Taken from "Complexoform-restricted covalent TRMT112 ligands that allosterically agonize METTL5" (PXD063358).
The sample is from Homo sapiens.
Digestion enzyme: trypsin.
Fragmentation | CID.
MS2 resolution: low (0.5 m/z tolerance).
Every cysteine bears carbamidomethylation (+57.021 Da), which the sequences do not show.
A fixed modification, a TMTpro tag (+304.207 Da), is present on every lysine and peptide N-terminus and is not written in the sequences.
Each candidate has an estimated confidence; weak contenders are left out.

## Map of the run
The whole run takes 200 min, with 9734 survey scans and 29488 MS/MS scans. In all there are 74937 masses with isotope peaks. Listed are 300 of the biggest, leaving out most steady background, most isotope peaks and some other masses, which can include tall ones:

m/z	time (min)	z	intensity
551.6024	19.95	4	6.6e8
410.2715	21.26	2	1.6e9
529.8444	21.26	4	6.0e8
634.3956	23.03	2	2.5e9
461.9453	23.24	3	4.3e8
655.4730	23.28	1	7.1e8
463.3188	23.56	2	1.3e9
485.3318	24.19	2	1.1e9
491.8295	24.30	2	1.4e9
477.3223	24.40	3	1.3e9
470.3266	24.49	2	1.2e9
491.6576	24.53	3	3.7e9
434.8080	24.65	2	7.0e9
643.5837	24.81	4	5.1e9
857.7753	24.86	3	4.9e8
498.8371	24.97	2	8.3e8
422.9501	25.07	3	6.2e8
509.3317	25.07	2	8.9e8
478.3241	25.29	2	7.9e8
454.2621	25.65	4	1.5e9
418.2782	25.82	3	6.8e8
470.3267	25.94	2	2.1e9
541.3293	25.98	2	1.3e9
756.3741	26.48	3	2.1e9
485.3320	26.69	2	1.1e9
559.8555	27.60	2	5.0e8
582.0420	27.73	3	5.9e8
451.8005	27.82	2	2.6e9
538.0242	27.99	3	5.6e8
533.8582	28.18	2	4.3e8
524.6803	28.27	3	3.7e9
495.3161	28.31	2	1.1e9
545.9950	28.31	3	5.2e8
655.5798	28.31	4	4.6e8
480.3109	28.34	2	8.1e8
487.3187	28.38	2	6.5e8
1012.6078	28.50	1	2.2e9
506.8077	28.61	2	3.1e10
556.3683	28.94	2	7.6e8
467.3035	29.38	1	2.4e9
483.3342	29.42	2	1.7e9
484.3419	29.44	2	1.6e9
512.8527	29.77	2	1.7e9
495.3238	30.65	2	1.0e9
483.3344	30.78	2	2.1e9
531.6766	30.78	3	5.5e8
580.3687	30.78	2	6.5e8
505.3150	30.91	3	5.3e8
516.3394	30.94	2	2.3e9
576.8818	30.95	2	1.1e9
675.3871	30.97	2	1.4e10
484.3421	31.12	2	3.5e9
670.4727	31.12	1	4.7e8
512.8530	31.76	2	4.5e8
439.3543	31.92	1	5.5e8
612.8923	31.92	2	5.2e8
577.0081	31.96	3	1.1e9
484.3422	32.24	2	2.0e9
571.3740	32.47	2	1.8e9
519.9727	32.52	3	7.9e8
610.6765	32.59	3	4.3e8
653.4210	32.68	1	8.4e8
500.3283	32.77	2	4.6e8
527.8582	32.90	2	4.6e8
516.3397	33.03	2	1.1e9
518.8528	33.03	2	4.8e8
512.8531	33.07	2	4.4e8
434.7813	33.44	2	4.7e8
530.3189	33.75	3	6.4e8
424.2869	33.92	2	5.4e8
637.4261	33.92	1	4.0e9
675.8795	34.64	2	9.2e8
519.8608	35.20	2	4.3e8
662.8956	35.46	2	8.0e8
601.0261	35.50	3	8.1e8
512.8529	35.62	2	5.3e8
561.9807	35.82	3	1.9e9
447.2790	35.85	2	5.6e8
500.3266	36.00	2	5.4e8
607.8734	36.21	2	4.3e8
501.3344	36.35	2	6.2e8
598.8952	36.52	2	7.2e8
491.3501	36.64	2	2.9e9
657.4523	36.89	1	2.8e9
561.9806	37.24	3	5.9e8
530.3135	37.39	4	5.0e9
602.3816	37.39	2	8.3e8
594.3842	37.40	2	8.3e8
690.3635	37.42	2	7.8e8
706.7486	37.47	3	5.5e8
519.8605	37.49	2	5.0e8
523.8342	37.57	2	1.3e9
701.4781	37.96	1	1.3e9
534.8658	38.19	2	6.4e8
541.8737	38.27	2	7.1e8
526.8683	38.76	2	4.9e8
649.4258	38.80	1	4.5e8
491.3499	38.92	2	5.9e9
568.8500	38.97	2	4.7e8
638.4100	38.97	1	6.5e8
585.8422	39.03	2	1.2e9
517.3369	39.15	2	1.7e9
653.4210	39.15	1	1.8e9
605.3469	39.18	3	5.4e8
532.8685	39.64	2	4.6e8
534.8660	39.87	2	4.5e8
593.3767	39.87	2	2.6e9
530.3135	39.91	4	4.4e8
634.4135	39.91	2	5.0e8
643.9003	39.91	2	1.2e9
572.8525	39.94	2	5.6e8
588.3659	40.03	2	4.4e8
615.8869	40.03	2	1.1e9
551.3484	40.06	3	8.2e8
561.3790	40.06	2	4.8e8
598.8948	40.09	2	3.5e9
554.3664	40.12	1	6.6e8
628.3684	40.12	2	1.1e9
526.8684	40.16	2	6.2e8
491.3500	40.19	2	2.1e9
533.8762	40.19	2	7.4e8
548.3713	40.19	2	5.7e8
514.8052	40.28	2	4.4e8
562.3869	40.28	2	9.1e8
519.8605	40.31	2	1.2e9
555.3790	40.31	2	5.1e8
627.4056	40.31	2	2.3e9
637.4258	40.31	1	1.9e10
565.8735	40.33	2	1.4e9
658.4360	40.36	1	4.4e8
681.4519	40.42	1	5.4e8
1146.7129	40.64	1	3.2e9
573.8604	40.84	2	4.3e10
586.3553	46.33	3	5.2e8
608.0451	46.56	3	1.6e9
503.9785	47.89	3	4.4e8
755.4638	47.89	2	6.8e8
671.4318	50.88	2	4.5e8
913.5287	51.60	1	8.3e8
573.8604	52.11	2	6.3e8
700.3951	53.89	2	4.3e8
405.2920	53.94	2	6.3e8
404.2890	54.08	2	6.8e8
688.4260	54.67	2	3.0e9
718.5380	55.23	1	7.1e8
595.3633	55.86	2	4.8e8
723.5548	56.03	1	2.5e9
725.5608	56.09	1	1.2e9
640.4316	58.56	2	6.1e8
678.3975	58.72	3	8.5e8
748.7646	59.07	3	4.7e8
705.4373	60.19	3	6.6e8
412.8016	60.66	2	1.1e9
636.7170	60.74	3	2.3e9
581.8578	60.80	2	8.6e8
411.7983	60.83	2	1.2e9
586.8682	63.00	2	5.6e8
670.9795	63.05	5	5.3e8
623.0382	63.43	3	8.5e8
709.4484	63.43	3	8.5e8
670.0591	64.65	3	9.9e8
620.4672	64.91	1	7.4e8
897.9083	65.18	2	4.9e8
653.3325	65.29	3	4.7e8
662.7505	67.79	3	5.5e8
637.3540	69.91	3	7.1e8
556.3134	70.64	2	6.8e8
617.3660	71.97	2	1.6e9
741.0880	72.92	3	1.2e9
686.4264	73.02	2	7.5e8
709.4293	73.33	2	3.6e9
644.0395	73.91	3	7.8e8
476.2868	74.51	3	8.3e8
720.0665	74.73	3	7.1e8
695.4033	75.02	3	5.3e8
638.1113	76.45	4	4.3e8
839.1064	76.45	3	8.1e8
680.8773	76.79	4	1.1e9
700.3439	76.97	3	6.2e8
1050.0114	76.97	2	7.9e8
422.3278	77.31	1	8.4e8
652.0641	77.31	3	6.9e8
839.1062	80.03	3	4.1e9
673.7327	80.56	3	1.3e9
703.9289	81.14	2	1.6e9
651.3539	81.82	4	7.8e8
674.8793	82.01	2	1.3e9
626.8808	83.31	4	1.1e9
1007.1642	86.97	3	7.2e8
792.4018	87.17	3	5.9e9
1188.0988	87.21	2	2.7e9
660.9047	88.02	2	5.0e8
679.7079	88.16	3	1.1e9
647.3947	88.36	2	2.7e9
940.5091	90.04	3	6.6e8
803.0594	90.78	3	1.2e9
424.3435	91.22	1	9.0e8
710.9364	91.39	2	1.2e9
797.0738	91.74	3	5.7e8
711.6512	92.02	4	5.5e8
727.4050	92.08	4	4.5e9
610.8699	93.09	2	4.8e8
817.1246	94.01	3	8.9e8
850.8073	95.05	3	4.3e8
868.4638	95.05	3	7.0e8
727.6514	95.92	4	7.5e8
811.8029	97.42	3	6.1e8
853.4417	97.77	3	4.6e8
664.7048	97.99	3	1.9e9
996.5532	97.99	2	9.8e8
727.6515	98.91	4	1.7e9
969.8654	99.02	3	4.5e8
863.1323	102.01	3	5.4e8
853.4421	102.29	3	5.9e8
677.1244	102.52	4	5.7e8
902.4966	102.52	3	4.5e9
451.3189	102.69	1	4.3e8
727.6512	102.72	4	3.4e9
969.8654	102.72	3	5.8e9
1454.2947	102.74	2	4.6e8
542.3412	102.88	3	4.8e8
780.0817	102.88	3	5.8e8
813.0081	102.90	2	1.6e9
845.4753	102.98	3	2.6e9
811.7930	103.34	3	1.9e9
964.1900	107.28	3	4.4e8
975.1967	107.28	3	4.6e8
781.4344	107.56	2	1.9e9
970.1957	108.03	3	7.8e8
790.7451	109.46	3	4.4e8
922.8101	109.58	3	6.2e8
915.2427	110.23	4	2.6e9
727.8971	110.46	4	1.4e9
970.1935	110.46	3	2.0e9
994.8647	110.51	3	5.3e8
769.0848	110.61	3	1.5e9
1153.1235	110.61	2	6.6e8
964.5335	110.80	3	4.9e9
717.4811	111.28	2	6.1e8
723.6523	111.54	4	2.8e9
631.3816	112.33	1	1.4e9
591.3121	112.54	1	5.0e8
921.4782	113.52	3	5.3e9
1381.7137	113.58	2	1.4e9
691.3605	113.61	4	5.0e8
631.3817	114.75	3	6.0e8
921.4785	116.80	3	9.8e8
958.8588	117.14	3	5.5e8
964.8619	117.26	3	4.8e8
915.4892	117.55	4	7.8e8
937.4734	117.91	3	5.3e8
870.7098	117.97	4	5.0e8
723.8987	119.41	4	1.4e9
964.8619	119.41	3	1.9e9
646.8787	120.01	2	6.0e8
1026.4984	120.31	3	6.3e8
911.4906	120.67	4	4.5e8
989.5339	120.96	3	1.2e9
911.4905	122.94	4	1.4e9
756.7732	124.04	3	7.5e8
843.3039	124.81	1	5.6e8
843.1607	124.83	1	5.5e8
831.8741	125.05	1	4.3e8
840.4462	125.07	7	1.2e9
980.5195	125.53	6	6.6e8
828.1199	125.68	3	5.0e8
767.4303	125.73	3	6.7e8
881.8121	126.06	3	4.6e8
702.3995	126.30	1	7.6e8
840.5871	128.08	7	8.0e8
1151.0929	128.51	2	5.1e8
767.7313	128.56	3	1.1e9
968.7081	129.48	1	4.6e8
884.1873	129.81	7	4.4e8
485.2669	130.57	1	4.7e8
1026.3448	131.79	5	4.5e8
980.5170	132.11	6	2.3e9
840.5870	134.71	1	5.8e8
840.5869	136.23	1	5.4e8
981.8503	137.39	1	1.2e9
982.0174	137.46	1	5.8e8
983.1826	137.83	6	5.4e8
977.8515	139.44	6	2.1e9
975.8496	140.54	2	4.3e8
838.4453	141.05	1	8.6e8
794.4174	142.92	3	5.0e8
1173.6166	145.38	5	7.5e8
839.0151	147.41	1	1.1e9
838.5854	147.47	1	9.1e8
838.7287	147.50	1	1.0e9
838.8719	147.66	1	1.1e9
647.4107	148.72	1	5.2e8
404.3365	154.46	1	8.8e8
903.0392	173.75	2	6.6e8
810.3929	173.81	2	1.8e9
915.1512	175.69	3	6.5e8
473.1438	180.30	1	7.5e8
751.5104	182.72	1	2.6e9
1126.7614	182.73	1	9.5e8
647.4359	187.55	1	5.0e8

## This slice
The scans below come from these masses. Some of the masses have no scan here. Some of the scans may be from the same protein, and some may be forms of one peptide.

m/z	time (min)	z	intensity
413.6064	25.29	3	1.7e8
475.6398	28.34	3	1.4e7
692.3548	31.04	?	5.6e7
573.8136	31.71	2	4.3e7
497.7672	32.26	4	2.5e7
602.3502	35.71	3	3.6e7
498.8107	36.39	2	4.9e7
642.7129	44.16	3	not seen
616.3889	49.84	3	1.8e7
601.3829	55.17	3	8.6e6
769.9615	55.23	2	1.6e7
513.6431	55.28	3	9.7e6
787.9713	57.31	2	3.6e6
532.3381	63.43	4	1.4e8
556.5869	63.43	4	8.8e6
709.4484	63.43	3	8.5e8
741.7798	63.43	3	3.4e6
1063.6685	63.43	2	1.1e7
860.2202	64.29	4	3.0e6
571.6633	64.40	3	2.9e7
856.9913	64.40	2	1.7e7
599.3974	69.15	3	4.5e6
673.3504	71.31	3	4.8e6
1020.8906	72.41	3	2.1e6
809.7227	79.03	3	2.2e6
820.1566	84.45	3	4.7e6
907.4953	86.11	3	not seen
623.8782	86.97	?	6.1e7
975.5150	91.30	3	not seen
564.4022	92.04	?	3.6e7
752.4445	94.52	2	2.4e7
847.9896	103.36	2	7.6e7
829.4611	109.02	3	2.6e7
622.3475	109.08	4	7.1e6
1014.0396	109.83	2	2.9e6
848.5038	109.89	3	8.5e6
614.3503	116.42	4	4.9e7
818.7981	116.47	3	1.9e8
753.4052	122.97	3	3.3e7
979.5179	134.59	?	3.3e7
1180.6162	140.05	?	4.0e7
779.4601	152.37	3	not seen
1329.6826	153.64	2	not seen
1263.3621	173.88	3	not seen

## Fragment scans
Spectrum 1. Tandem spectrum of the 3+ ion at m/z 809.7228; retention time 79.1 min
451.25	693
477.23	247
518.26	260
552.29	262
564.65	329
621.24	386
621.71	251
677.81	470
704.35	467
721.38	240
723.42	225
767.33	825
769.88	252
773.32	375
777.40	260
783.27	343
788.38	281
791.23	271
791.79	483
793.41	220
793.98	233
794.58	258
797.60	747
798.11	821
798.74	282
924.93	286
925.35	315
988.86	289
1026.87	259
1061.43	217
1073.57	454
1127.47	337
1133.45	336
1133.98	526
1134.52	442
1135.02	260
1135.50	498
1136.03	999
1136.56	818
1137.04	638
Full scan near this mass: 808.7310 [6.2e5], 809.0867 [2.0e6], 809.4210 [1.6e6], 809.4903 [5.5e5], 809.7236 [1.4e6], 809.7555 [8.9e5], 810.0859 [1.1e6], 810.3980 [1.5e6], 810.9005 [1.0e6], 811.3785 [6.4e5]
Candidates: unidentified

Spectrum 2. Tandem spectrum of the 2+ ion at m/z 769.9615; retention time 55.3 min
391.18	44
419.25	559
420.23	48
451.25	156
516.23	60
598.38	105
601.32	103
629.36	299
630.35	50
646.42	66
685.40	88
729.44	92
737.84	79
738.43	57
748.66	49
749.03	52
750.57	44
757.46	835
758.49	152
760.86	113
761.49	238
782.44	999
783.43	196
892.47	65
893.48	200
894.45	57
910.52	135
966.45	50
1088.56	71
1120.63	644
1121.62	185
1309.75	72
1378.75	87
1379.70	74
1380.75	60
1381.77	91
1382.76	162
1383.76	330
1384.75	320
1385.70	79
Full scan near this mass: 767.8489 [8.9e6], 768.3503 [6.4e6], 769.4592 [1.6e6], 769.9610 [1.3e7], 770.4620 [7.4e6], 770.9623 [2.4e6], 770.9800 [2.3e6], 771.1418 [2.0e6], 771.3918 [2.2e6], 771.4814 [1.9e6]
Candidates:
#1 NPIQPSFK [99%]
From: Mitochondrial nucleoid-associated protein 1 (MTNAP1, Q9BSJ5)
Ion assignments: y1 (451.25); y2 (598.38); y3 (685.40); y4 (782.44); y5 (910.52); y7 (1120.63); b1 (419.25); b2 (516.23); b3 (629.36); b4 (757.46); b7 (1088.56); y5-H2O (892.47); y5-NH3 (893.48); a1 (391.18); a3 (601.32); a4 (729.44); parent-H2O++ (760.86); b1 isotope (420.23); b3 isotope (630.35); b4 isotope (758.49); y4 isotope (783.43); y5-NH3 isotope (894.45); y7 isotope (1121.62)

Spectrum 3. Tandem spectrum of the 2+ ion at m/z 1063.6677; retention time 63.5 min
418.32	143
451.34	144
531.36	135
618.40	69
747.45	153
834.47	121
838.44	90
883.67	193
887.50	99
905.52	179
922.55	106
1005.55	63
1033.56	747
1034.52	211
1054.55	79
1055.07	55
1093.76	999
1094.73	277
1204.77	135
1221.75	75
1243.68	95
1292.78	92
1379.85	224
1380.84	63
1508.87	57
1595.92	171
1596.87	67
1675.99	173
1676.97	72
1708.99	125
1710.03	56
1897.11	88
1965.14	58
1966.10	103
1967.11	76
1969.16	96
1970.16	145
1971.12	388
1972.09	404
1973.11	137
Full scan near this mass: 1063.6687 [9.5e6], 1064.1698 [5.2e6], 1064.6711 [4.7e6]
Candidates:
#1 LLSESAQPLKK [99%]
From: Thioredoxin-related transmembrane protein 1 (TMX1, Q9H3N1)
Ion assignments: y1 (451.34); y2 (883.67); y4 (1093.76); y5 (1221.75); y6 (1292.78); y7 (1379.85); y8 (1508.87); y9 (1595.92); y10 (1708.99); b1 (418.32); b2 (531.36); b3 (618.40); b4 (747.45); b5 (834.47); b6 (905.52); b7 (1033.56); b9 (1243.68); b10 (1675.99); b10++ (838.44); y5-NH3 (1204.77); b6-H2O (887.50); a7 (1005.55); parent-H2O++ (1054.55); b7 isotope (1034.52); y4 isotope (1094.73); y7 isotope (1380.84); y9 isotope (1596.87); b10 isotope (1676.97); y10 isotope (1710.03)

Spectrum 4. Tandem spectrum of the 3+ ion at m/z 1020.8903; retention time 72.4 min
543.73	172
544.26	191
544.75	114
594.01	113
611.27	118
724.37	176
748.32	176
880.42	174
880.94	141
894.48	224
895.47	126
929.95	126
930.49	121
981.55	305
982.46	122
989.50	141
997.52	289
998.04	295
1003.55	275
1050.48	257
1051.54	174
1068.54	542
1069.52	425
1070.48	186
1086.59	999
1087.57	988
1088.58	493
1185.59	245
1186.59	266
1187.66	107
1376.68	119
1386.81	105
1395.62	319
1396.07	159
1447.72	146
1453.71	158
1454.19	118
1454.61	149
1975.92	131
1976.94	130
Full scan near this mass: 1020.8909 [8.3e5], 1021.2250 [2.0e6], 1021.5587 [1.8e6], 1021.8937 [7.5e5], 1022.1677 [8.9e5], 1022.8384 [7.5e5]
Candidates:
#1 SSSGTGLSSPPLATQTVVPLQHCK [90%]
From: Transmembrane protein 39B (TMEM39B, Q9GZU3)
Ion assignments: y2 (611.27); y3 (748.32); y5 (989.50); y6 (1086.59); y6++ (544.26); y7 (1185.59); y15++ (997.52); b5 (724.37); b7 (894.48); b8 (981.55); b9 (1068.54); b9-H2O (1050.48); b16-H2O++ or b16-NH3++ (880.42); b17-H2O++ or b17-NH3++ (929.95); b7 isotope (895.47); b8 isotope (982.46); b9-H2O isotope (1051.54); b9 isotope (1069.52)

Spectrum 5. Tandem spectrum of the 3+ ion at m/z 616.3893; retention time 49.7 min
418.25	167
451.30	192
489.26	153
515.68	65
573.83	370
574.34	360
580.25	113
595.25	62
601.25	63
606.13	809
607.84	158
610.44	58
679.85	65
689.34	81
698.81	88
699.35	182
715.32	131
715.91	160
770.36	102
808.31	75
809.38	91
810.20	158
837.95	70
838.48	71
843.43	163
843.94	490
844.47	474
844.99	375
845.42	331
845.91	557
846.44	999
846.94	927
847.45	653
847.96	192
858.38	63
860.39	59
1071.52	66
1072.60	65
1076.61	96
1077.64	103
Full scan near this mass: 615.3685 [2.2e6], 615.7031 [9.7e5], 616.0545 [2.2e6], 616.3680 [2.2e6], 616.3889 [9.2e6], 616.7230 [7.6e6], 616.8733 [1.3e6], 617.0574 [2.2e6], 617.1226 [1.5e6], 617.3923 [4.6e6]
Candidates:
#1 LAAEQFKK [90%]
From: A-kinase anchor protein 8 (AKAP8, O43823)
Ion assignments: y1 (451.30); y3++ (515.68); y4++ (580.25); y6++ (679.85); y7++ (715.91); b1 (418.25); b2 (489.26); b4 (689.34); b7++ (699.35); parent-H2O+++ (610.44)

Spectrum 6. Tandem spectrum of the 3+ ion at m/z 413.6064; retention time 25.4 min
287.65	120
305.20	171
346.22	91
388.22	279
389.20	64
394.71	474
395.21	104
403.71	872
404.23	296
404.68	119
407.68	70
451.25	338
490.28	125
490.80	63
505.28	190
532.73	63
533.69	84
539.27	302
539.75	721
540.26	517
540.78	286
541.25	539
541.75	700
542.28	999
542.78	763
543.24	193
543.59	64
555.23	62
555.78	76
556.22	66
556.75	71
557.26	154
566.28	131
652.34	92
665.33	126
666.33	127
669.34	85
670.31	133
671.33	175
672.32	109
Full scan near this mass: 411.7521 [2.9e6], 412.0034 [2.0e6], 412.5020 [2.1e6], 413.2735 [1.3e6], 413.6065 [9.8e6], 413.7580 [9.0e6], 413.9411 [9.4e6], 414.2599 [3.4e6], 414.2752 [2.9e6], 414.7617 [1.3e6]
Candidates: no confident match

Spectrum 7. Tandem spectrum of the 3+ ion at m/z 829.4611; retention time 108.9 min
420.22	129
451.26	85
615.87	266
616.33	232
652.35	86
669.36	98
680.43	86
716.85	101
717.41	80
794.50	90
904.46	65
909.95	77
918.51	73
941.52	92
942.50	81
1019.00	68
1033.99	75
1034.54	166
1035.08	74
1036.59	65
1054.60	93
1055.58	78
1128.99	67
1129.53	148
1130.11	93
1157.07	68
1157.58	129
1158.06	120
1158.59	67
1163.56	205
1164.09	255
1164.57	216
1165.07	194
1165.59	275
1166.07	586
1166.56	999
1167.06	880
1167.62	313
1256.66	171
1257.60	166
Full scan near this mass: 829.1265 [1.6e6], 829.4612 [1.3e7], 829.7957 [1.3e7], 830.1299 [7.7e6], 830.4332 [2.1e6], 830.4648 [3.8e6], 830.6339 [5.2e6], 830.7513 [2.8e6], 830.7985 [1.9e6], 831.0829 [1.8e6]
Candidates:
#1 DFINFISDKEW(diox)K [90%]
From: Thioredoxin-related transmembrane protein 1 (TMX1, Q9H3N1)
Ion assignments: y1 (451.26); y2 (669.36); y4++ (615.87); y6++ (716.85); y9++ (904.46); y11++ (1034.54); b1 (420.22); b3 (680.43); b4 (794.50); b5 (941.52); b6 (1054.60); b8 (1256.66); b10++ (909.95); b11++ (1019.00); b6-H2O (1036.59); y2-NH3 or a3 (652.35); b6 isotope (1055.58); b8 isotope (1257.60)

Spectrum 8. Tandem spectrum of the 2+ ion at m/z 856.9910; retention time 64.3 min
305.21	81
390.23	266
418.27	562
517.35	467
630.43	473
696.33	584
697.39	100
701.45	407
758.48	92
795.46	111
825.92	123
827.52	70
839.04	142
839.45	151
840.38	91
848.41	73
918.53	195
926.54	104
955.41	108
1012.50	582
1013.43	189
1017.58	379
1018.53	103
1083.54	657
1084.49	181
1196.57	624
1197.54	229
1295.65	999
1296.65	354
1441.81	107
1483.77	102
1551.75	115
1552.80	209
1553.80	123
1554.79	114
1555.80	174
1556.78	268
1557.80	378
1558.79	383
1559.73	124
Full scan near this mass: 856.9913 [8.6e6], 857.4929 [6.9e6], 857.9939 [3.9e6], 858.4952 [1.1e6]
Candidates:
#1 IVLAGCVPQAQPR [99%]
From: Threonylcarbamoyladenosine tRNA methylthiotransferase (CDKAL1, Q5VV42)
Ion assignments: y6 (696.33); y7 (795.46); y8 (955.41); y9 (1012.50); y10 (1083.54); y11 (1196.57); y12 (1295.65); b1 (418.27); b2 (517.35); b3 (630.43); b4 (701.45); b5 (758.48); b6 (918.53); b7 (1017.58); b11 (1441.81); a1 (390.23); y6 isotope (697.39); y9 isotope (1013.43); b7 isotope (1018.53); y10 isotope (1084.49); y11 isotope (1197.54); y12 isotope (1296.65)

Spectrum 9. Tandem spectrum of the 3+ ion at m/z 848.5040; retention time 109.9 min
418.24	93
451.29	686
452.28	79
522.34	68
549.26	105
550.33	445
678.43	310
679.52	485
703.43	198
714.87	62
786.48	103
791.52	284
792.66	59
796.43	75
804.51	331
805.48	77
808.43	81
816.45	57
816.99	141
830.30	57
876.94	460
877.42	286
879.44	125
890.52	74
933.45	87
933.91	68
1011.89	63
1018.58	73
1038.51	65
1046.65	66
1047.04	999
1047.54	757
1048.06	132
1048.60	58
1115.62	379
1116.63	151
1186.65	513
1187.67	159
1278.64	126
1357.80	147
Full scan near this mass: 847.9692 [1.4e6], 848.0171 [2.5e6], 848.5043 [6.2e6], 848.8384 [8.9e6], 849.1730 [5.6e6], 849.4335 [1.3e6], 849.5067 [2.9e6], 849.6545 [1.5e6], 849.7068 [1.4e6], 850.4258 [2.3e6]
Candidates:
#1 DGLITPTIAPNGAQVLQVK [99%]
From: Retrotransposon-derived protein PEG10 (PEG10, Q86TG7)
Ion assignments: y1 (451.29); y2 (550.33); y3 (678.43); y4 (791.52); y5 (890.52); y6 (1018.58); y10 (1357.80); y10++ (679.52); y11++ (714.87); b4 (703.43); b5 (804.51); b8 (1115.62); b9 (1186.65); b15++ (876.94); b16++ (933.45); b18++ (1047.04); b5-H2O (786.48); y1 isotope (452.28); y4 isotope (792.66); b5 isotope (805.48); b8 isotope (1116.63); b9 isotope (1187.67)

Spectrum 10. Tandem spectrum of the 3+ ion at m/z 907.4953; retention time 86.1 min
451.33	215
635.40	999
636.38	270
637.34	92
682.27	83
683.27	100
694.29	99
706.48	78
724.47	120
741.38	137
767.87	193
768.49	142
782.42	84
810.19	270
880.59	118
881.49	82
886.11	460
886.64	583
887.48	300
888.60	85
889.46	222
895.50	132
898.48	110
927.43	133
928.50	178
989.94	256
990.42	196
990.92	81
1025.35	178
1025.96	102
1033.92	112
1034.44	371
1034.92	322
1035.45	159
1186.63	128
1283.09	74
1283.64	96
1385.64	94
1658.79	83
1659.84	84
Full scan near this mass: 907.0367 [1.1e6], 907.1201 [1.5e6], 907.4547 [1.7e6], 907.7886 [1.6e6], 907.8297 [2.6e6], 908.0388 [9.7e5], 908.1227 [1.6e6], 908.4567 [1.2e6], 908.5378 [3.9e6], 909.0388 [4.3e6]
Candidates:
#1 KDDVTGYFPSM(ox)YLQK [60%]
From: Putative neutrophil cytosol factor 1B (NCF1B, A6NI72) (or a close relative), if the peptide is right
Ion assignments: y1 (451.33); y7 (1186.63); b7++ (694.29); b8++ (767.87)

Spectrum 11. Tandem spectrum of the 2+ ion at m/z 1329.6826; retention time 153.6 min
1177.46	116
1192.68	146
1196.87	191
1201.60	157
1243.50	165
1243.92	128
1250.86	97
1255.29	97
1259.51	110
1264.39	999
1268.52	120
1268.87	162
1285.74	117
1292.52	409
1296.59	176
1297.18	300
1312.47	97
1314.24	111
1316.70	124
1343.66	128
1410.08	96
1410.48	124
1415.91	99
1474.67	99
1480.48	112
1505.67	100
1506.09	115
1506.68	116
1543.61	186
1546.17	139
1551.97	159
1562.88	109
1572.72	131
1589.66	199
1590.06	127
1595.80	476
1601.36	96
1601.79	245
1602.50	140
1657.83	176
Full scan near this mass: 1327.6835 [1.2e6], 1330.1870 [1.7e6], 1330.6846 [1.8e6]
Candidates: no confident match

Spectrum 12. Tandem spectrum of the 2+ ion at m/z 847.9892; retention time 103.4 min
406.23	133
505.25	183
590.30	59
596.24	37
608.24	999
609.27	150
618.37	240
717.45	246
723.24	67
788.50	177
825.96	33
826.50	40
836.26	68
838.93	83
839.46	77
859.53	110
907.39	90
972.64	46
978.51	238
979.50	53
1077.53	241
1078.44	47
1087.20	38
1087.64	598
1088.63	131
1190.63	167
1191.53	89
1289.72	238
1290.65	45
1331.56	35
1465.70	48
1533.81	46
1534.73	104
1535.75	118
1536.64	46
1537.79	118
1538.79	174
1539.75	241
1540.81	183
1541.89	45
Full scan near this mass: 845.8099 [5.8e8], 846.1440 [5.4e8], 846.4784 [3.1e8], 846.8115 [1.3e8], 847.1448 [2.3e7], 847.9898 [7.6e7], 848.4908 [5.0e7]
Candidates:
#1 TVIVAALDGTFQR [99%]
From: Thymidine kinase, cytosolic (TK1, P04183)
Ion assignments: y5 (608.24); y6 (723.24); y7 (836.26); y8 (907.39); y9 (978.51); y10 (1077.53); y11 (1190.63); y12 (1289.72); b1 (406.23); b2 (505.25); b3 (618.37); b4 (717.45); b5 (788.50); b6 (859.53); b7 (972.64); b8 (1087.64); parent-H2O++ (838.93); y5 isotope (609.27); y9 isotope (979.50); y10 isotope (1078.44); b8 isotope (1088.63); y11 isotope (1191.53); y12 isotope (1290.65)

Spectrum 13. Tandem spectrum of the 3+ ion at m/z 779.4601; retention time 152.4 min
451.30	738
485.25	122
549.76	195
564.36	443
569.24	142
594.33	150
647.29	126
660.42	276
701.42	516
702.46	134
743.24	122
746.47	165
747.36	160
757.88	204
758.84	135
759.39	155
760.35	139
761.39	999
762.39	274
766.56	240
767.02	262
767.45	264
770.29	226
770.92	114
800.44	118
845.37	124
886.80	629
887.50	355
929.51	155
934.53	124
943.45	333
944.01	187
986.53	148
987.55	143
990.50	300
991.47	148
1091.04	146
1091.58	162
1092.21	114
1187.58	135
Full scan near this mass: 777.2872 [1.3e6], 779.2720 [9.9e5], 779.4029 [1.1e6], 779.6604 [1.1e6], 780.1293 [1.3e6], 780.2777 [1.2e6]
Candidates:
#1 IIELLTEAYGEVHIK [99%]
From: Amyloid-beta A4 precursor protein-binding family A member 3 (APBA3, O96018)
Ion assignments: y1 (451.30); y2 (564.36); y3 (701.42); y4 (800.44); y5 (929.51); y6 (986.53); b3 (660.42); b8 (1187.58); b8++ (594.33); b13++ (886.80); b14++ (943.45); b7-H2O++ (549.76); b14-H2O++ (934.53); y3 isotope (702.46)

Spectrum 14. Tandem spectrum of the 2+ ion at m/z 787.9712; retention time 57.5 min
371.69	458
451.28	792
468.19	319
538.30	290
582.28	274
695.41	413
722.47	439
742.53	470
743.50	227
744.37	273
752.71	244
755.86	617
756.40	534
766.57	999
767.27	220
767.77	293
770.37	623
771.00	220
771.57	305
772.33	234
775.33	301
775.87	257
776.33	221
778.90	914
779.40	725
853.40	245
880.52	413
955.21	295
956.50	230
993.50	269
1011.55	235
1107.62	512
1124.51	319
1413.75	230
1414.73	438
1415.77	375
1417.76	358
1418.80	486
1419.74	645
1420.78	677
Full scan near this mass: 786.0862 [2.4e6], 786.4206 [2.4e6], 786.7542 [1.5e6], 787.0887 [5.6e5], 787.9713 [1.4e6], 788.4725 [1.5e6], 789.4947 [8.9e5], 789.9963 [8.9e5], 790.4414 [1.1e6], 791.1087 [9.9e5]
Candidates:
#1 YNLSAGTIK [99%]
From: Mis18-binding protein 1 (MIS18BP1, Q6P0N0)
Ion assignments: y1 (451.28); y4 (722.47); y6 (880.52); y8 (1107.62); b1 (468.19); b2 (582.28); b3 (695.41); b5 (853.40); b7 (1011.55); b8 (1124.51); y7 or b7-H2O (993.50); parent-H2O++ (778.90)

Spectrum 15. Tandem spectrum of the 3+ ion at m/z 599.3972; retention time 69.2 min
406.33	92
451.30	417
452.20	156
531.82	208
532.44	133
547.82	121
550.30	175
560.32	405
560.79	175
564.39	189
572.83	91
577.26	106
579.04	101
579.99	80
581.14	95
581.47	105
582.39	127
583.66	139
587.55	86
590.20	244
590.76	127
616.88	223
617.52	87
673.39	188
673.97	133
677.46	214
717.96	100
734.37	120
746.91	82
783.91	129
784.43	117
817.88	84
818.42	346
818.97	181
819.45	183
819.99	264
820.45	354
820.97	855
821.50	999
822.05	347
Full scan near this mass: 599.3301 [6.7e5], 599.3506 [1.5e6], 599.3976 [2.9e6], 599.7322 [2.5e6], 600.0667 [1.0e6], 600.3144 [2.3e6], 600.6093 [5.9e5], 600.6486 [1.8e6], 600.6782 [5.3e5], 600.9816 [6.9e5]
Candidates:
#1 GPIKDLIK [99%]
From: Mitochondrial nucleoid-associated protein 1 (MTNAP1, Q9BSJ5)
Ion assignments: y1 (451.30); y2 (564.39); y3 (677.46); y7++ (717.96); b5++ (560.32); b6++ (616.88); b7++ (673.39); y1 isotope (452.20)

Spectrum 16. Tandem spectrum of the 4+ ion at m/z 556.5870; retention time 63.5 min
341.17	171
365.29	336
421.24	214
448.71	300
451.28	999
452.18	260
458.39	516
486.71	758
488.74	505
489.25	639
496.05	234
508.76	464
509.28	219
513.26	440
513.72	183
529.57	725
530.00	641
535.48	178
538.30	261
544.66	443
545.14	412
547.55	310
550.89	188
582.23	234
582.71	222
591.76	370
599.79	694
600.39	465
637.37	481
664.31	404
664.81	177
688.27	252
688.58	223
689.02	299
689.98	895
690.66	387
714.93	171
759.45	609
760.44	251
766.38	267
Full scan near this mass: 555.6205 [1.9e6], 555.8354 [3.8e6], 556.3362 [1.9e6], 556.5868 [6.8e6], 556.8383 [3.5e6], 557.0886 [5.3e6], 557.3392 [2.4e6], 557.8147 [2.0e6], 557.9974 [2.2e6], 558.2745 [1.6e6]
Candidates:
#1 ILLDHEKEWK [99%]
From: Arginine--tRNA ligase, cytoplasmic (RARS1, P54136)
Ion assignments: y1 (451.28); y2 (637.37); y3 (766.38); y5++ (664.31); y6+++ (489.25); b4 (759.45); b5++ (448.71); b6++ (513.26); y1 isotope (452.18); b4 isotope (760.44)

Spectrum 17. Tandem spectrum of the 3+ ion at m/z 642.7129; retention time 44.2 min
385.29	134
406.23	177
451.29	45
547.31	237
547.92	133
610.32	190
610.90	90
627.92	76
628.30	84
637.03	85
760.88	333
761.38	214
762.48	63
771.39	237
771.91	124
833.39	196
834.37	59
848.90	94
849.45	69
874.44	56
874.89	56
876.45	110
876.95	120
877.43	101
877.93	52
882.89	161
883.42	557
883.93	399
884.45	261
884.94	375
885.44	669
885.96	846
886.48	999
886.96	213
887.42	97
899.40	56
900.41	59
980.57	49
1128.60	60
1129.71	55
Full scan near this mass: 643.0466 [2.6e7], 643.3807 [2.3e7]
Candidates:
#1 TPSNELYKPLR [99%]
From: Programmed cell death 6-interacting protein (PDCD6IP, Q8WUM4)
Ion assignments: y3 (385.29); y5 (980.57); y6++ (547.31); y10++ (760.88); b1 (406.23); b5 (833.39); b8++ (771.39); b10++ (876.95); parent-H2O+++ (637.03); b5 isotope (834.37)

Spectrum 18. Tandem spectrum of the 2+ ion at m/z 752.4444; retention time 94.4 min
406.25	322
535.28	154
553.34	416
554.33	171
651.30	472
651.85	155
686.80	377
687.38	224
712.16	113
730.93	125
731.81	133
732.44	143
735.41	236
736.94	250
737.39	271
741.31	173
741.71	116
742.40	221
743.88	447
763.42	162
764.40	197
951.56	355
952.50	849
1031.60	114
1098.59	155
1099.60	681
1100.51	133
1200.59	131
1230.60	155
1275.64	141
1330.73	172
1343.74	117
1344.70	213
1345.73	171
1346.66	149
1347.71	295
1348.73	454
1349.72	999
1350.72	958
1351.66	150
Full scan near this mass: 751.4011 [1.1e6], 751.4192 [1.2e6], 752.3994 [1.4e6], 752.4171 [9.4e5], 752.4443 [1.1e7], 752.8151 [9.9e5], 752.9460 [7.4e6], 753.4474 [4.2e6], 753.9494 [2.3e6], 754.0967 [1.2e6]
Candidates:
#1 TFPLPAVGLER [90%]
From: Mitochondrial nucleoid-associated protein 1 (MTNAP1, Q9BSJ5)
Ion assignments: y7 (741.31); y9 (951.56); y10 (1098.59); b1 (406.25); b2 (553.34); b4 (763.42); b9 (1200.59); b2-H2O (535.28); a4 (735.41); b2 isotope (554.33)

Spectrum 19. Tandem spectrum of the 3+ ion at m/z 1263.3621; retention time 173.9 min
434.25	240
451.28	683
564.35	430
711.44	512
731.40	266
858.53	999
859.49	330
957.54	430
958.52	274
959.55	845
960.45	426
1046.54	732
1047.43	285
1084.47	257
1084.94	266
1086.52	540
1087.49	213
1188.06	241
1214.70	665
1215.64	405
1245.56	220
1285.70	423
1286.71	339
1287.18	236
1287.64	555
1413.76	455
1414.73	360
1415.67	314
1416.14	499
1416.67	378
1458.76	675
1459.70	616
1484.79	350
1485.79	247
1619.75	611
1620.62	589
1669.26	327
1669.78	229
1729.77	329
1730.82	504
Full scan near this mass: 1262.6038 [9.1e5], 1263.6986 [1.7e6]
Candidates:
#1 EPTVDISPDTVGTLSLIM(ox)LAQAQEVFFLK as its M+1 isotope [98%]
From: Programmed cell death 6-interacting protein (PDCD6IP, Q8WUM4)
Ion assignments: y1 (451.28); y2 (564.35); y3 (711.44); y4 (858.53); y5 (957.54); y6 (1086.52); y7 (1214.70); y8 (1285.70); y9 (1413.76); y10 (1484.79); b1 (434.25); b4 (731.40); b6 (959.55); b7 (1046.54); b11 (1458.76); b14 (1729.77); b20++ (1188.06); b22++ (1287.64); b24++ (1416.14); b28++ (1669.26); y4 isotope (859.49); y5 isotope (958.52); b6 isotope (960.45); b7 isotope (1047.43); y6 isotope (1087.49); y7 isotope (1215.64); y8 isotope (1286.71); b11 isotope (1459.70); y10 isotope (1485.79)

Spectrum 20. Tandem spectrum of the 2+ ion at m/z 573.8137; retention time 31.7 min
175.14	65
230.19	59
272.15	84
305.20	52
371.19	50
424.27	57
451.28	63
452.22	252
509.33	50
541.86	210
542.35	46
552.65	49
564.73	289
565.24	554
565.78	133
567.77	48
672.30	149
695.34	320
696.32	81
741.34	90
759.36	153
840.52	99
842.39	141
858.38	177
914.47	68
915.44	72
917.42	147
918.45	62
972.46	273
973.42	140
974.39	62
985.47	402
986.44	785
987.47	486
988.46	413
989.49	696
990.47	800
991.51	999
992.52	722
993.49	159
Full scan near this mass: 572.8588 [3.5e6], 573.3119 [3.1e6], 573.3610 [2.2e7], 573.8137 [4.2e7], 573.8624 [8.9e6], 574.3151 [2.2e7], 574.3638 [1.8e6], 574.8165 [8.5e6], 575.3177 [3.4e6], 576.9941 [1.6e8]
Candidates:
#1 FGYSVNR [99%]
From: Nucleolar protein 16 (NOP16, Q9Y3C1)
Ion assignments: y1 (175.14); y6 (695.34); b1 (452.22); b2 (509.33); b3 (672.30); b4 (759.36); b5 (858.38); b6 (972.46); y2-NH3 (272.15); y3-NH3 (371.19); b4-H2O (741.34); b5-H2O (840.52); a1 (424.27); parent-H2O++ (565.24); y6 isotope (696.32); b6 isotope (973.42)

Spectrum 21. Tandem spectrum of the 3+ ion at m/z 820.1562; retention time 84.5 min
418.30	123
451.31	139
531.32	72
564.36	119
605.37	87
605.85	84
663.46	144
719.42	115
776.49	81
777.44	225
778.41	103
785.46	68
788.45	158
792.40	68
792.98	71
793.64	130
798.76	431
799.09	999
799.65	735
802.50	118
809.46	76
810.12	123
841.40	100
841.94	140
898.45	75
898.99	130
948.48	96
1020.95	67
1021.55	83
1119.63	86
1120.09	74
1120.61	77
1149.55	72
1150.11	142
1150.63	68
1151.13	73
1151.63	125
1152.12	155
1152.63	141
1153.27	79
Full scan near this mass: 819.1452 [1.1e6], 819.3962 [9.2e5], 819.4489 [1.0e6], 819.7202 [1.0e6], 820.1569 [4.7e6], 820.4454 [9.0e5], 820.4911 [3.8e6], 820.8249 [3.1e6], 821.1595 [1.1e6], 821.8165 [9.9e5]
Candidates:
#1 ILMDKPEM(ox)NVVLK [99%]
From: Puromycin-sensitive aminopeptidase (NPEPPS, P55786)
Ion assignments: y1 (451.31); y2 (564.36); y3 (663.46); y7 (1152.63); y9++ (841.94); y12++ (1021.55); b1 (418.30); b2 (531.32); b4 (777.44); b5++ (605.37); b8++ (792.40); b10++ (898.45); b11++ (948.48); b4 isotope (778.41)

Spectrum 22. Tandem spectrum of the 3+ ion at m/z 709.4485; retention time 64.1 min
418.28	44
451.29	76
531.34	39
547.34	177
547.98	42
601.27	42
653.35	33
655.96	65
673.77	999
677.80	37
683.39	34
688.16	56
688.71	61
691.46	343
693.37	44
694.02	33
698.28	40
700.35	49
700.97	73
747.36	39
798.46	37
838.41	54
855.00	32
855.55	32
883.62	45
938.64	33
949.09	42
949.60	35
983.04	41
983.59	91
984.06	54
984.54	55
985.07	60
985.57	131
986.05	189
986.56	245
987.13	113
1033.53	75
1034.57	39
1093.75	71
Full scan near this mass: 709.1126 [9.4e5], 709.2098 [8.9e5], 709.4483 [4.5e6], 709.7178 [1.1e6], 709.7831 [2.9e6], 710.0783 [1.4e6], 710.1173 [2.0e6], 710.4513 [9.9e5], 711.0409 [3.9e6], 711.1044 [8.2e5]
Same neutral mass as scan 3, in a different charge state. The peaks in common include that scan's b1, b2, b4, b7, y1, y2 and y4.
Candidates:
#1 LLSESAQPLKK [90%]
From: Thioredoxin-related transmembrane protein 1 (TMX1, Q9H3N1)
Ion assignments: y1 (451.29); y2 (883.62); y4 (1093.75); y4++ (547.34); y9++ (798.46); y10++ (855.00); b1 (418.28); b2 (531.34); b4 (747.36); b7 (1033.53); b7 isotope (1034.57)

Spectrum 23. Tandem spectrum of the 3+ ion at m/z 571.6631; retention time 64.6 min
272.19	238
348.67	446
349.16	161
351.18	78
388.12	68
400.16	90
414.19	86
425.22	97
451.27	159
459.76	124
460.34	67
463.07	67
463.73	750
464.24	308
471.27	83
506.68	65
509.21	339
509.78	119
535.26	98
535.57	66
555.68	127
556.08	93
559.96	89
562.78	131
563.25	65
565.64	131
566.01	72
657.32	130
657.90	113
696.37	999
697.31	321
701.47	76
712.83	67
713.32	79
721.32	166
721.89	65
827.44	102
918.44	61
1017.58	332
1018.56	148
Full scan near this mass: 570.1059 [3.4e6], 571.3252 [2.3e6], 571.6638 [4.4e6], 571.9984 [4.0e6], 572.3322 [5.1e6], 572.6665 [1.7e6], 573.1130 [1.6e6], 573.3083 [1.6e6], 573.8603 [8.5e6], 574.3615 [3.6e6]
Same neutral mass as scan 8, at another charge and at about the same time. The peaks in common include that scan's b4, b6, b7 and y6.
Candidates:
#1 IVLAGCVPQAQPR [99%]
From: Threonylcarbamoyladenosine tRNA methylthiotransferase (CDKAL1, Q5VV42)
Ion assignments: y2 (272.19); y3 (400.16); y4 (471.27); y6 (696.37); y6++ (348.67); y9++ (506.68); b4 (701.47); b6 (918.44); b6++ (459.76); b7 (1017.58); b7++ (509.21); b10++ (657.32); b11++ (721.32); parent-H2O+++ (565.64); y6 isotope (697.31); b7 isotope (1018.56)

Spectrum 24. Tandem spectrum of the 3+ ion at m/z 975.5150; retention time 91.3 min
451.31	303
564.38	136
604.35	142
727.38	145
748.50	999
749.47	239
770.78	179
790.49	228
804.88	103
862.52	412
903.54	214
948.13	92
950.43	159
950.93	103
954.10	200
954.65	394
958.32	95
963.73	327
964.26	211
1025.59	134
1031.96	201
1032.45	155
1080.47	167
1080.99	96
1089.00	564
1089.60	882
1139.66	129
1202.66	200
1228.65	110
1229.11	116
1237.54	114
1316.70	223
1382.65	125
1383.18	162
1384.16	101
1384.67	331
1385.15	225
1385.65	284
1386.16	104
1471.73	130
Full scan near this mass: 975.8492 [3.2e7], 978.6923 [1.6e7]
Candidates:
#1 GLEWIGEINHSGSTNYNPSLK [99%]
From: Immunoglobulin heavy variable 4-34 (IGHV4-34, P06331)
Ion assignments: y1 (451.31); y2 (564.38); y4 (748.50); y5 (862.52); y6 (1025.59); y7 (1139.66); y10 (1384.67); y11 (1471.73); y12++ (804.88); b3 (604.35); b5 (903.54); b7 (1089.60); b8 (1202.66); b9 (1316.70); b11++ (770.78); b15++ (950.43); b16++ (1031.96); b17++ (1089.00); b20++ (1237.54); b20-H2O++ (1228.65); b10++ or y11-H2O++ (727.38); b4 or b12-H2O++ (790.49); b17-NH3++ or b17-H2O++ (1080.47); y4 isotope (749.47)

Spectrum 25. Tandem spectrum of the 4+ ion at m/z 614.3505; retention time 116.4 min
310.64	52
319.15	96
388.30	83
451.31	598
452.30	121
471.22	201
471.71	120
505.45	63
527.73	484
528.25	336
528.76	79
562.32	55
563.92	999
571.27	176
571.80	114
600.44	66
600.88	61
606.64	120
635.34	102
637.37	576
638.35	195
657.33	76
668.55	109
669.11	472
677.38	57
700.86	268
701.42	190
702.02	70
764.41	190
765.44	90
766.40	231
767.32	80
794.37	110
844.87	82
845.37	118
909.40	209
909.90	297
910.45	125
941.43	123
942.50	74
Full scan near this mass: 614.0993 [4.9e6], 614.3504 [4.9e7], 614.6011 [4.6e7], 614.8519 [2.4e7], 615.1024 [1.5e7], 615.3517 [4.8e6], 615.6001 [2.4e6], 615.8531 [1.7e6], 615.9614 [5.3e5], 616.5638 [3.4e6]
Against scan 7, the neutral mass is about 31.99 Da lighter. The peaks in common include scan 7's b4, b5, b10++ and y1. Shifted by that mass, divided by the ion's charge: that scan's y2 to 637.37, y6++ to 700.86.
Candidates:
#1 DFINFISDKEWK [99%]
From: Thioredoxin-related transmembrane protein 1 (TMX1, Q9H3N1)
Ion assignments: y1 (451.31); y2 (637.37); y2++ (319.15); y3 (766.40); y5++ (657.33); y6++ (700.86); y7+++ (505.45); b4 (794.37); b5 (941.43); b6++ (527.73); b7++ (571.27); b9++ (845.37); b10++ (909.90); b7-H2O++ (562.32); y1 isotope (452.30); y2 isotope (638.35); y3 isotope (767.32); b5 isotope (942.50)

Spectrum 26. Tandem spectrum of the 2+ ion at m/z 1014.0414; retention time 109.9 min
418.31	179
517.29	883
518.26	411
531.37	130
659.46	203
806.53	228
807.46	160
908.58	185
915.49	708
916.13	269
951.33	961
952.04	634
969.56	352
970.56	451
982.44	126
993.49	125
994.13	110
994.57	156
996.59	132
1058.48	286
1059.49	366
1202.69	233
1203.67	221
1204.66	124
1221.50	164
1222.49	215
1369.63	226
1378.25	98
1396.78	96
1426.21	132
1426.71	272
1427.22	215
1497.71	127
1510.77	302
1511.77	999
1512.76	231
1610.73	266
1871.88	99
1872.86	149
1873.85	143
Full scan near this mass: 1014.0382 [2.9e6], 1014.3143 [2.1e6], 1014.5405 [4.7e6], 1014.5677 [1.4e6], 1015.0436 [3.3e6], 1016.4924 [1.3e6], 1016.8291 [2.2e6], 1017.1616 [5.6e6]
Candidates:
#1 LLQFYPSLEDPASSR [90%]
From: Linker for activation of T-cells family member 2 (LAT2, Q9GZY6)
Ion assignments: y5 (517.29); y10 (1058.48); y11 (1221.50); b1 (418.31); b2 (531.37); b3 (659.46); b4 (806.53); b5 (969.56); b10 (1510.77); y5 isotope (518.26)

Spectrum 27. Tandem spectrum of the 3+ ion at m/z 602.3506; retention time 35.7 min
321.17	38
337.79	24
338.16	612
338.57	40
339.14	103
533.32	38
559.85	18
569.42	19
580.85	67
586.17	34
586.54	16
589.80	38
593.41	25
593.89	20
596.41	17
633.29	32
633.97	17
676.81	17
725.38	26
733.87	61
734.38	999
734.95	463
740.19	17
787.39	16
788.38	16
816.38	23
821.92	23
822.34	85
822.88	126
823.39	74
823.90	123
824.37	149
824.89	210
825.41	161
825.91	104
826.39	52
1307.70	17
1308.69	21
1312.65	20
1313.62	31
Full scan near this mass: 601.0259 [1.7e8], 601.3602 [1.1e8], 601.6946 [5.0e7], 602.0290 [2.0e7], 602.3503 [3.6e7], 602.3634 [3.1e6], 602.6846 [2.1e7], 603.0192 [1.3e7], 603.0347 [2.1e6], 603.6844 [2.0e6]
Candidates:
#1 KGTGLLSSDYR [99%]
From: Zinc finger CCCH-type antiviral protein 1 (ZC3HAV1, Q7Z2W4)
Ion assignments: y2 (338.16); b5++ (533.32); b6++ (589.80); b7++ (633.29); b9++ (734.38); b10++ (816.38); y2-NH3 (321.17); b6-H2O++ (580.85); b9-H2O++ (725.38)

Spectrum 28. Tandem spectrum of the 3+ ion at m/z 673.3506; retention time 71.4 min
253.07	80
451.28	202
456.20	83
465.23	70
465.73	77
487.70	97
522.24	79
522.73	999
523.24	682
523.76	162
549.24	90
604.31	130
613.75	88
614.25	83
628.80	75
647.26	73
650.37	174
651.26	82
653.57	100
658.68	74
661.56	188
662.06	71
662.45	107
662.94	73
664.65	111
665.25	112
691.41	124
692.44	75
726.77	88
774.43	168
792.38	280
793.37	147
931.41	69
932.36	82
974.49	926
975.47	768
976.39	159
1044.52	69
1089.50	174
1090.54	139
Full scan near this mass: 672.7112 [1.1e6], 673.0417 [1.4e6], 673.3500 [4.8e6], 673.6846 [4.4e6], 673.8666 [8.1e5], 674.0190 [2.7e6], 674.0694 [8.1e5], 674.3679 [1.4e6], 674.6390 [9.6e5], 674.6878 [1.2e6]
Candidates:
#1 WLSTHDPNITWSTR [99%]
From: Retrotransposon-derived protein PEG10 (PEG10, Q86TG7)
Ion assignments: y4 (549.24); y5 (650.37); y8 (974.49); y8++ (487.70); y9 (1089.50); y10++ (613.75); y11++ (664.65); b2 (604.31); b3 (691.41); b4 (792.38); b5++ (465.73); b6 (1044.52); b6++ (522.73); b8++ (628.80); b4-H2O (774.43); y5 isotope (651.26); b4 isotope (793.37); y9 isotope (1090.54)

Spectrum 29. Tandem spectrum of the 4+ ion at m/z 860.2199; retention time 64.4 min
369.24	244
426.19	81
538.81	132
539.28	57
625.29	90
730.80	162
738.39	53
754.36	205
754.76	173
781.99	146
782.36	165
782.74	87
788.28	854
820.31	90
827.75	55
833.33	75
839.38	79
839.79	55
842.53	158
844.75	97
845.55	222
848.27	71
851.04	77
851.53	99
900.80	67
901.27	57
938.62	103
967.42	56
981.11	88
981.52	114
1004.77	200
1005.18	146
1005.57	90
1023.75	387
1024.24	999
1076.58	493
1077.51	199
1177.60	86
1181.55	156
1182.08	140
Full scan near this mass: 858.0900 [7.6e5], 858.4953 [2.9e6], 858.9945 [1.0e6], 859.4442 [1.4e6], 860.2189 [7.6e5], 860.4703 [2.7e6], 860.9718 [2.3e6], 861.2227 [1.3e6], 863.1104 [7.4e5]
Candidates:
#1 QRHELLLGAGSGPGAGQQQATPGALLQAGPPR [90%]
From: U5 small nuclear ribonucleoprotein 40 kDa protein (SNRNP40, Q96DI7)
Ion assignments: y3 (369.24); y4 (426.19); y6 (625.29); y7 (738.39); y8 (851.53); y11 (1076.58); y11++ (538.81); y12 (1177.60); y17++ (845.55); b17++ (967.42); b19+++ (730.80); b20+++ (754.76); b21++ (1181.55); b21+++ (788.28); b26+++ (938.62); b27+++ (981.52); b28+++ (1005.18); b29+++ (1024.24); y11 isotope (1077.51)

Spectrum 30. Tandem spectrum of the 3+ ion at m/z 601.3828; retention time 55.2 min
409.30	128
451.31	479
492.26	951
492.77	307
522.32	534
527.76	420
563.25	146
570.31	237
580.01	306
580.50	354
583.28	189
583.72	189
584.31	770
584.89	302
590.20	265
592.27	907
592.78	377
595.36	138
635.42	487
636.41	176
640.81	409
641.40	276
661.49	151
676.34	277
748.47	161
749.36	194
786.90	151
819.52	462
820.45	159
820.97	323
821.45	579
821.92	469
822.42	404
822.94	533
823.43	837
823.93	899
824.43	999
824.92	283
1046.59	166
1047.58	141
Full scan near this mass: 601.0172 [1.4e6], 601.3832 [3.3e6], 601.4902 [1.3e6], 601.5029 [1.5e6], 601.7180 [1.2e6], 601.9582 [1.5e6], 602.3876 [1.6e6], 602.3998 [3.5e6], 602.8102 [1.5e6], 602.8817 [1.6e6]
Candidates:
#1 MKDAIIAK [99%]
From: Programmed cell death 6-interacting protein (PDCD6IP, Q8WUM4)
Ion assignments: y1 (451.31); y2 (522.32); y3 (635.42); y4 (748.47); y5 (819.52); b3++ (492.26); b4++ (527.76); b5++ (584.31); b6++ (640.81); b7++ (676.34); parent-H2O+++ (595.36); y3 isotope (636.41); y5 isotope (820.45)

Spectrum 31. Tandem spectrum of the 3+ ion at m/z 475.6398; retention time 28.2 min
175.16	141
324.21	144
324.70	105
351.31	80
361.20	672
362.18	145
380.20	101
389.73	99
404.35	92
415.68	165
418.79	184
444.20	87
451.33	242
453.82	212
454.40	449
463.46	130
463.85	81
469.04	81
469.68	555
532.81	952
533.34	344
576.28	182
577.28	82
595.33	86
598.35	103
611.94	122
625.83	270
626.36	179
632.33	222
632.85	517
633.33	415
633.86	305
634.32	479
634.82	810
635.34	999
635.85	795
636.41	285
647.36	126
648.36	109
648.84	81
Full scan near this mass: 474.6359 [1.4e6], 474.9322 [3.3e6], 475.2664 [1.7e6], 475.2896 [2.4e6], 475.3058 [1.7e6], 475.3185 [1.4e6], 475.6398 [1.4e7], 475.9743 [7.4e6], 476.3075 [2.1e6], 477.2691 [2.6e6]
Candidates:
#1 VKLDSVR [95%]
From: Myc proto-oncogene protein (MYC, P01106)
Ion assignments: y1 (175.16); y3 (361.20); b1 (404.35); b2++ (418.79); b4++ (532.81); b5++ (576.28); b6++ (625.83); parent-H2O+++ (469.68); y3 isotope (362.18)

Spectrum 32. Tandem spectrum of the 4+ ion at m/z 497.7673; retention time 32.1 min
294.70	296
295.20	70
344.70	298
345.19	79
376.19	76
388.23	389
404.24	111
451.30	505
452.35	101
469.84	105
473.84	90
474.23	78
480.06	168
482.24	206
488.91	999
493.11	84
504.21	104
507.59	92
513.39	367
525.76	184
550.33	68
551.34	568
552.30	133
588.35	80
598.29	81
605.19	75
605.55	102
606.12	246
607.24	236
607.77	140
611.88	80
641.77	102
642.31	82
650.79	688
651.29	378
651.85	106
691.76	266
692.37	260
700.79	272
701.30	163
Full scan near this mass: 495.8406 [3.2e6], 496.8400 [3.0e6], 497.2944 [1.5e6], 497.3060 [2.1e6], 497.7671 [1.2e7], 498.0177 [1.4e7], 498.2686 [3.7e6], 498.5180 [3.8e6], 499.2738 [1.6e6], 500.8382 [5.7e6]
Candidates:
#1 VFHSYSPYDHK [99%]
From: Threonylcarbamoyladenosine tRNA methylthiotransferase (CDKAL1, Q5VV42)
Ion assignments: y1 (451.30); y2 (588.35); y5++ (482.24); y6++ (525.76); y8++ (650.79); b1 (404.24); b2 (551.34); b3++ (344.70); b4++ (388.23); b5++ (469.84); b9++ (700.79); a1 (376.19); b6++ or b10+++ (513.39); y1 isotope (452.35); b2 isotope (552.30)

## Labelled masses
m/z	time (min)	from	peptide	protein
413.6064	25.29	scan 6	no label	-
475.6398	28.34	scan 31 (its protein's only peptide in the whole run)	VKLDSVR	MYC (rests on one peptide)
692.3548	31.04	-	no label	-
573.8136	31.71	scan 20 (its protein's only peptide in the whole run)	FGYSVNR	NOP16 (rests on one peptide)
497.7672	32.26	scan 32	VFHSYSPYDHK	CDKAL1
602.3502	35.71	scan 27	KGTGLLSSDYR	ZC3HAV1
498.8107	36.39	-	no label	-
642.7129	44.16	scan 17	TPSNELYKPLR	PDCD6IP
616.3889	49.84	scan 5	LAAEQFKK	AKAP8
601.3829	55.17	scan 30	MKDAIIAK	PDCD6IP
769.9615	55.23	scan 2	NPIQPSFK	MTNAP1
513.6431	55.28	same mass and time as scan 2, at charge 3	NPIQPSFK	MTNAP1
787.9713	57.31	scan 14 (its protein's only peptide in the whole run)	YNLSAGTIK	MIS18BP1 (rests on one peptide)
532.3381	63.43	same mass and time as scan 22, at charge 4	LLSESAQPLKK	TMX1
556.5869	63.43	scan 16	ILLDHEKEWK	RARS1
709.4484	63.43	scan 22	LLSESAQPLKK	TMX1
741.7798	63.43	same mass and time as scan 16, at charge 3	ILLDHEKEWK	RARS1
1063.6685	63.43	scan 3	LLSESAQPLKK	TMX1
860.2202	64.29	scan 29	QRHELLLGAGSGPGAGQQQATPGALLQAGPPR	SNRNP40
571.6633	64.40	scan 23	IVLAGCVPQAQPR	CDKAL1
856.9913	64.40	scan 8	IVLAGCVPQAQPR	CDKAL1
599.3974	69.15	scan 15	GPIKDLIK	MTNAP1
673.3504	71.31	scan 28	WLSTHDPNITWSTR	PEG10
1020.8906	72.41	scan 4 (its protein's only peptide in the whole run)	SSSGTGLSSPPLATQTVVPLQHCK	TMEM39B (rests on one peptide)
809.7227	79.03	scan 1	no label	-
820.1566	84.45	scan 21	ILMDKPEM(ox)NVVLK	NPEPPS
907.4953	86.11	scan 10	KDDVTGYFPSM(ox)YLQK (uncertain)	NCF1B (or a close relative), if the peptide is right
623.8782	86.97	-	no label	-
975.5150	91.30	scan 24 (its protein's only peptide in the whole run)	GLEWIGEINHSGSTNYNPSLK	IGHV4-34 (rests on one peptide)
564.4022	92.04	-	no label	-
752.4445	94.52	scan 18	TFPLPAVGLER	MTNAP1
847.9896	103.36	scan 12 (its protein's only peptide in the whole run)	TVIVAALDGTFQR	TK1 (rests on one peptide)
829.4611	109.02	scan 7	DFINFISDKEW(diox)K	TMX1
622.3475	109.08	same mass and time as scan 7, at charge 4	DFINFISDKEW(diox)K	TMX1
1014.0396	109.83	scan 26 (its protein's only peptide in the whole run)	LLQFYPSLEDPASSR	LAT2 (rests on one peptide)
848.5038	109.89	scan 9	DGLITPTIAPNGAQVLQVK	PEG10
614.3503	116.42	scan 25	DFINFISDKEWK	TMX1
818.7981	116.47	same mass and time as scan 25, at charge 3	DFINFISDKEWK	TMX1
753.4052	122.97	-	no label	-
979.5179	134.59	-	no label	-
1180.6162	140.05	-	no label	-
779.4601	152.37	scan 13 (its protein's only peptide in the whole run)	IIELLTEAYGEVHIK	APBA3 (rests on one peptide)
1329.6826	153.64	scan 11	no label	-
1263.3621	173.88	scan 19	EPTVDISPDTVGTLSLIM(ox)LAQAQEVFFLK as its M+1 isotope	PDCD6IP

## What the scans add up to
- Scans 2, 15 and 18: 3 peptides of Mitochondrial nucleoid-associated protein 1 (MTNAP1, Q9BSJ5). These scans cover residues 57-64, 92-102 and 114-121 of its 609 residues.
- Scans 3, 7, 22 and 25: 2 peptides of Thioredoxin-related transmembrane protein 1 (TMX1, Q9H3N1). These scans cover residues 122-133 and 224-234 of its 280 residues.
- Scans 8, 23 and 32: 2 peptides of Threonylcarbamoyladenosine tRNA methylthiotransferase (CDKAL1, Q5VV42). These scans cover residues 133-145 and 423-433 of its 579 residues.
- Scans 9 and 28: 2 peptides of Retrotransposon-derived protein PEG10 (PEG10, Q86TG7). These scans cover residues 448-461 and 568-586 of its 708 residues.
- Scans 17, 19 and 30: 3 peptides of Programmed cell death 6-interacting protein (PDCD6IP, Q8WUM4). These scans cover residues 174-202, 208-215 and 479-489 of its 868 residues.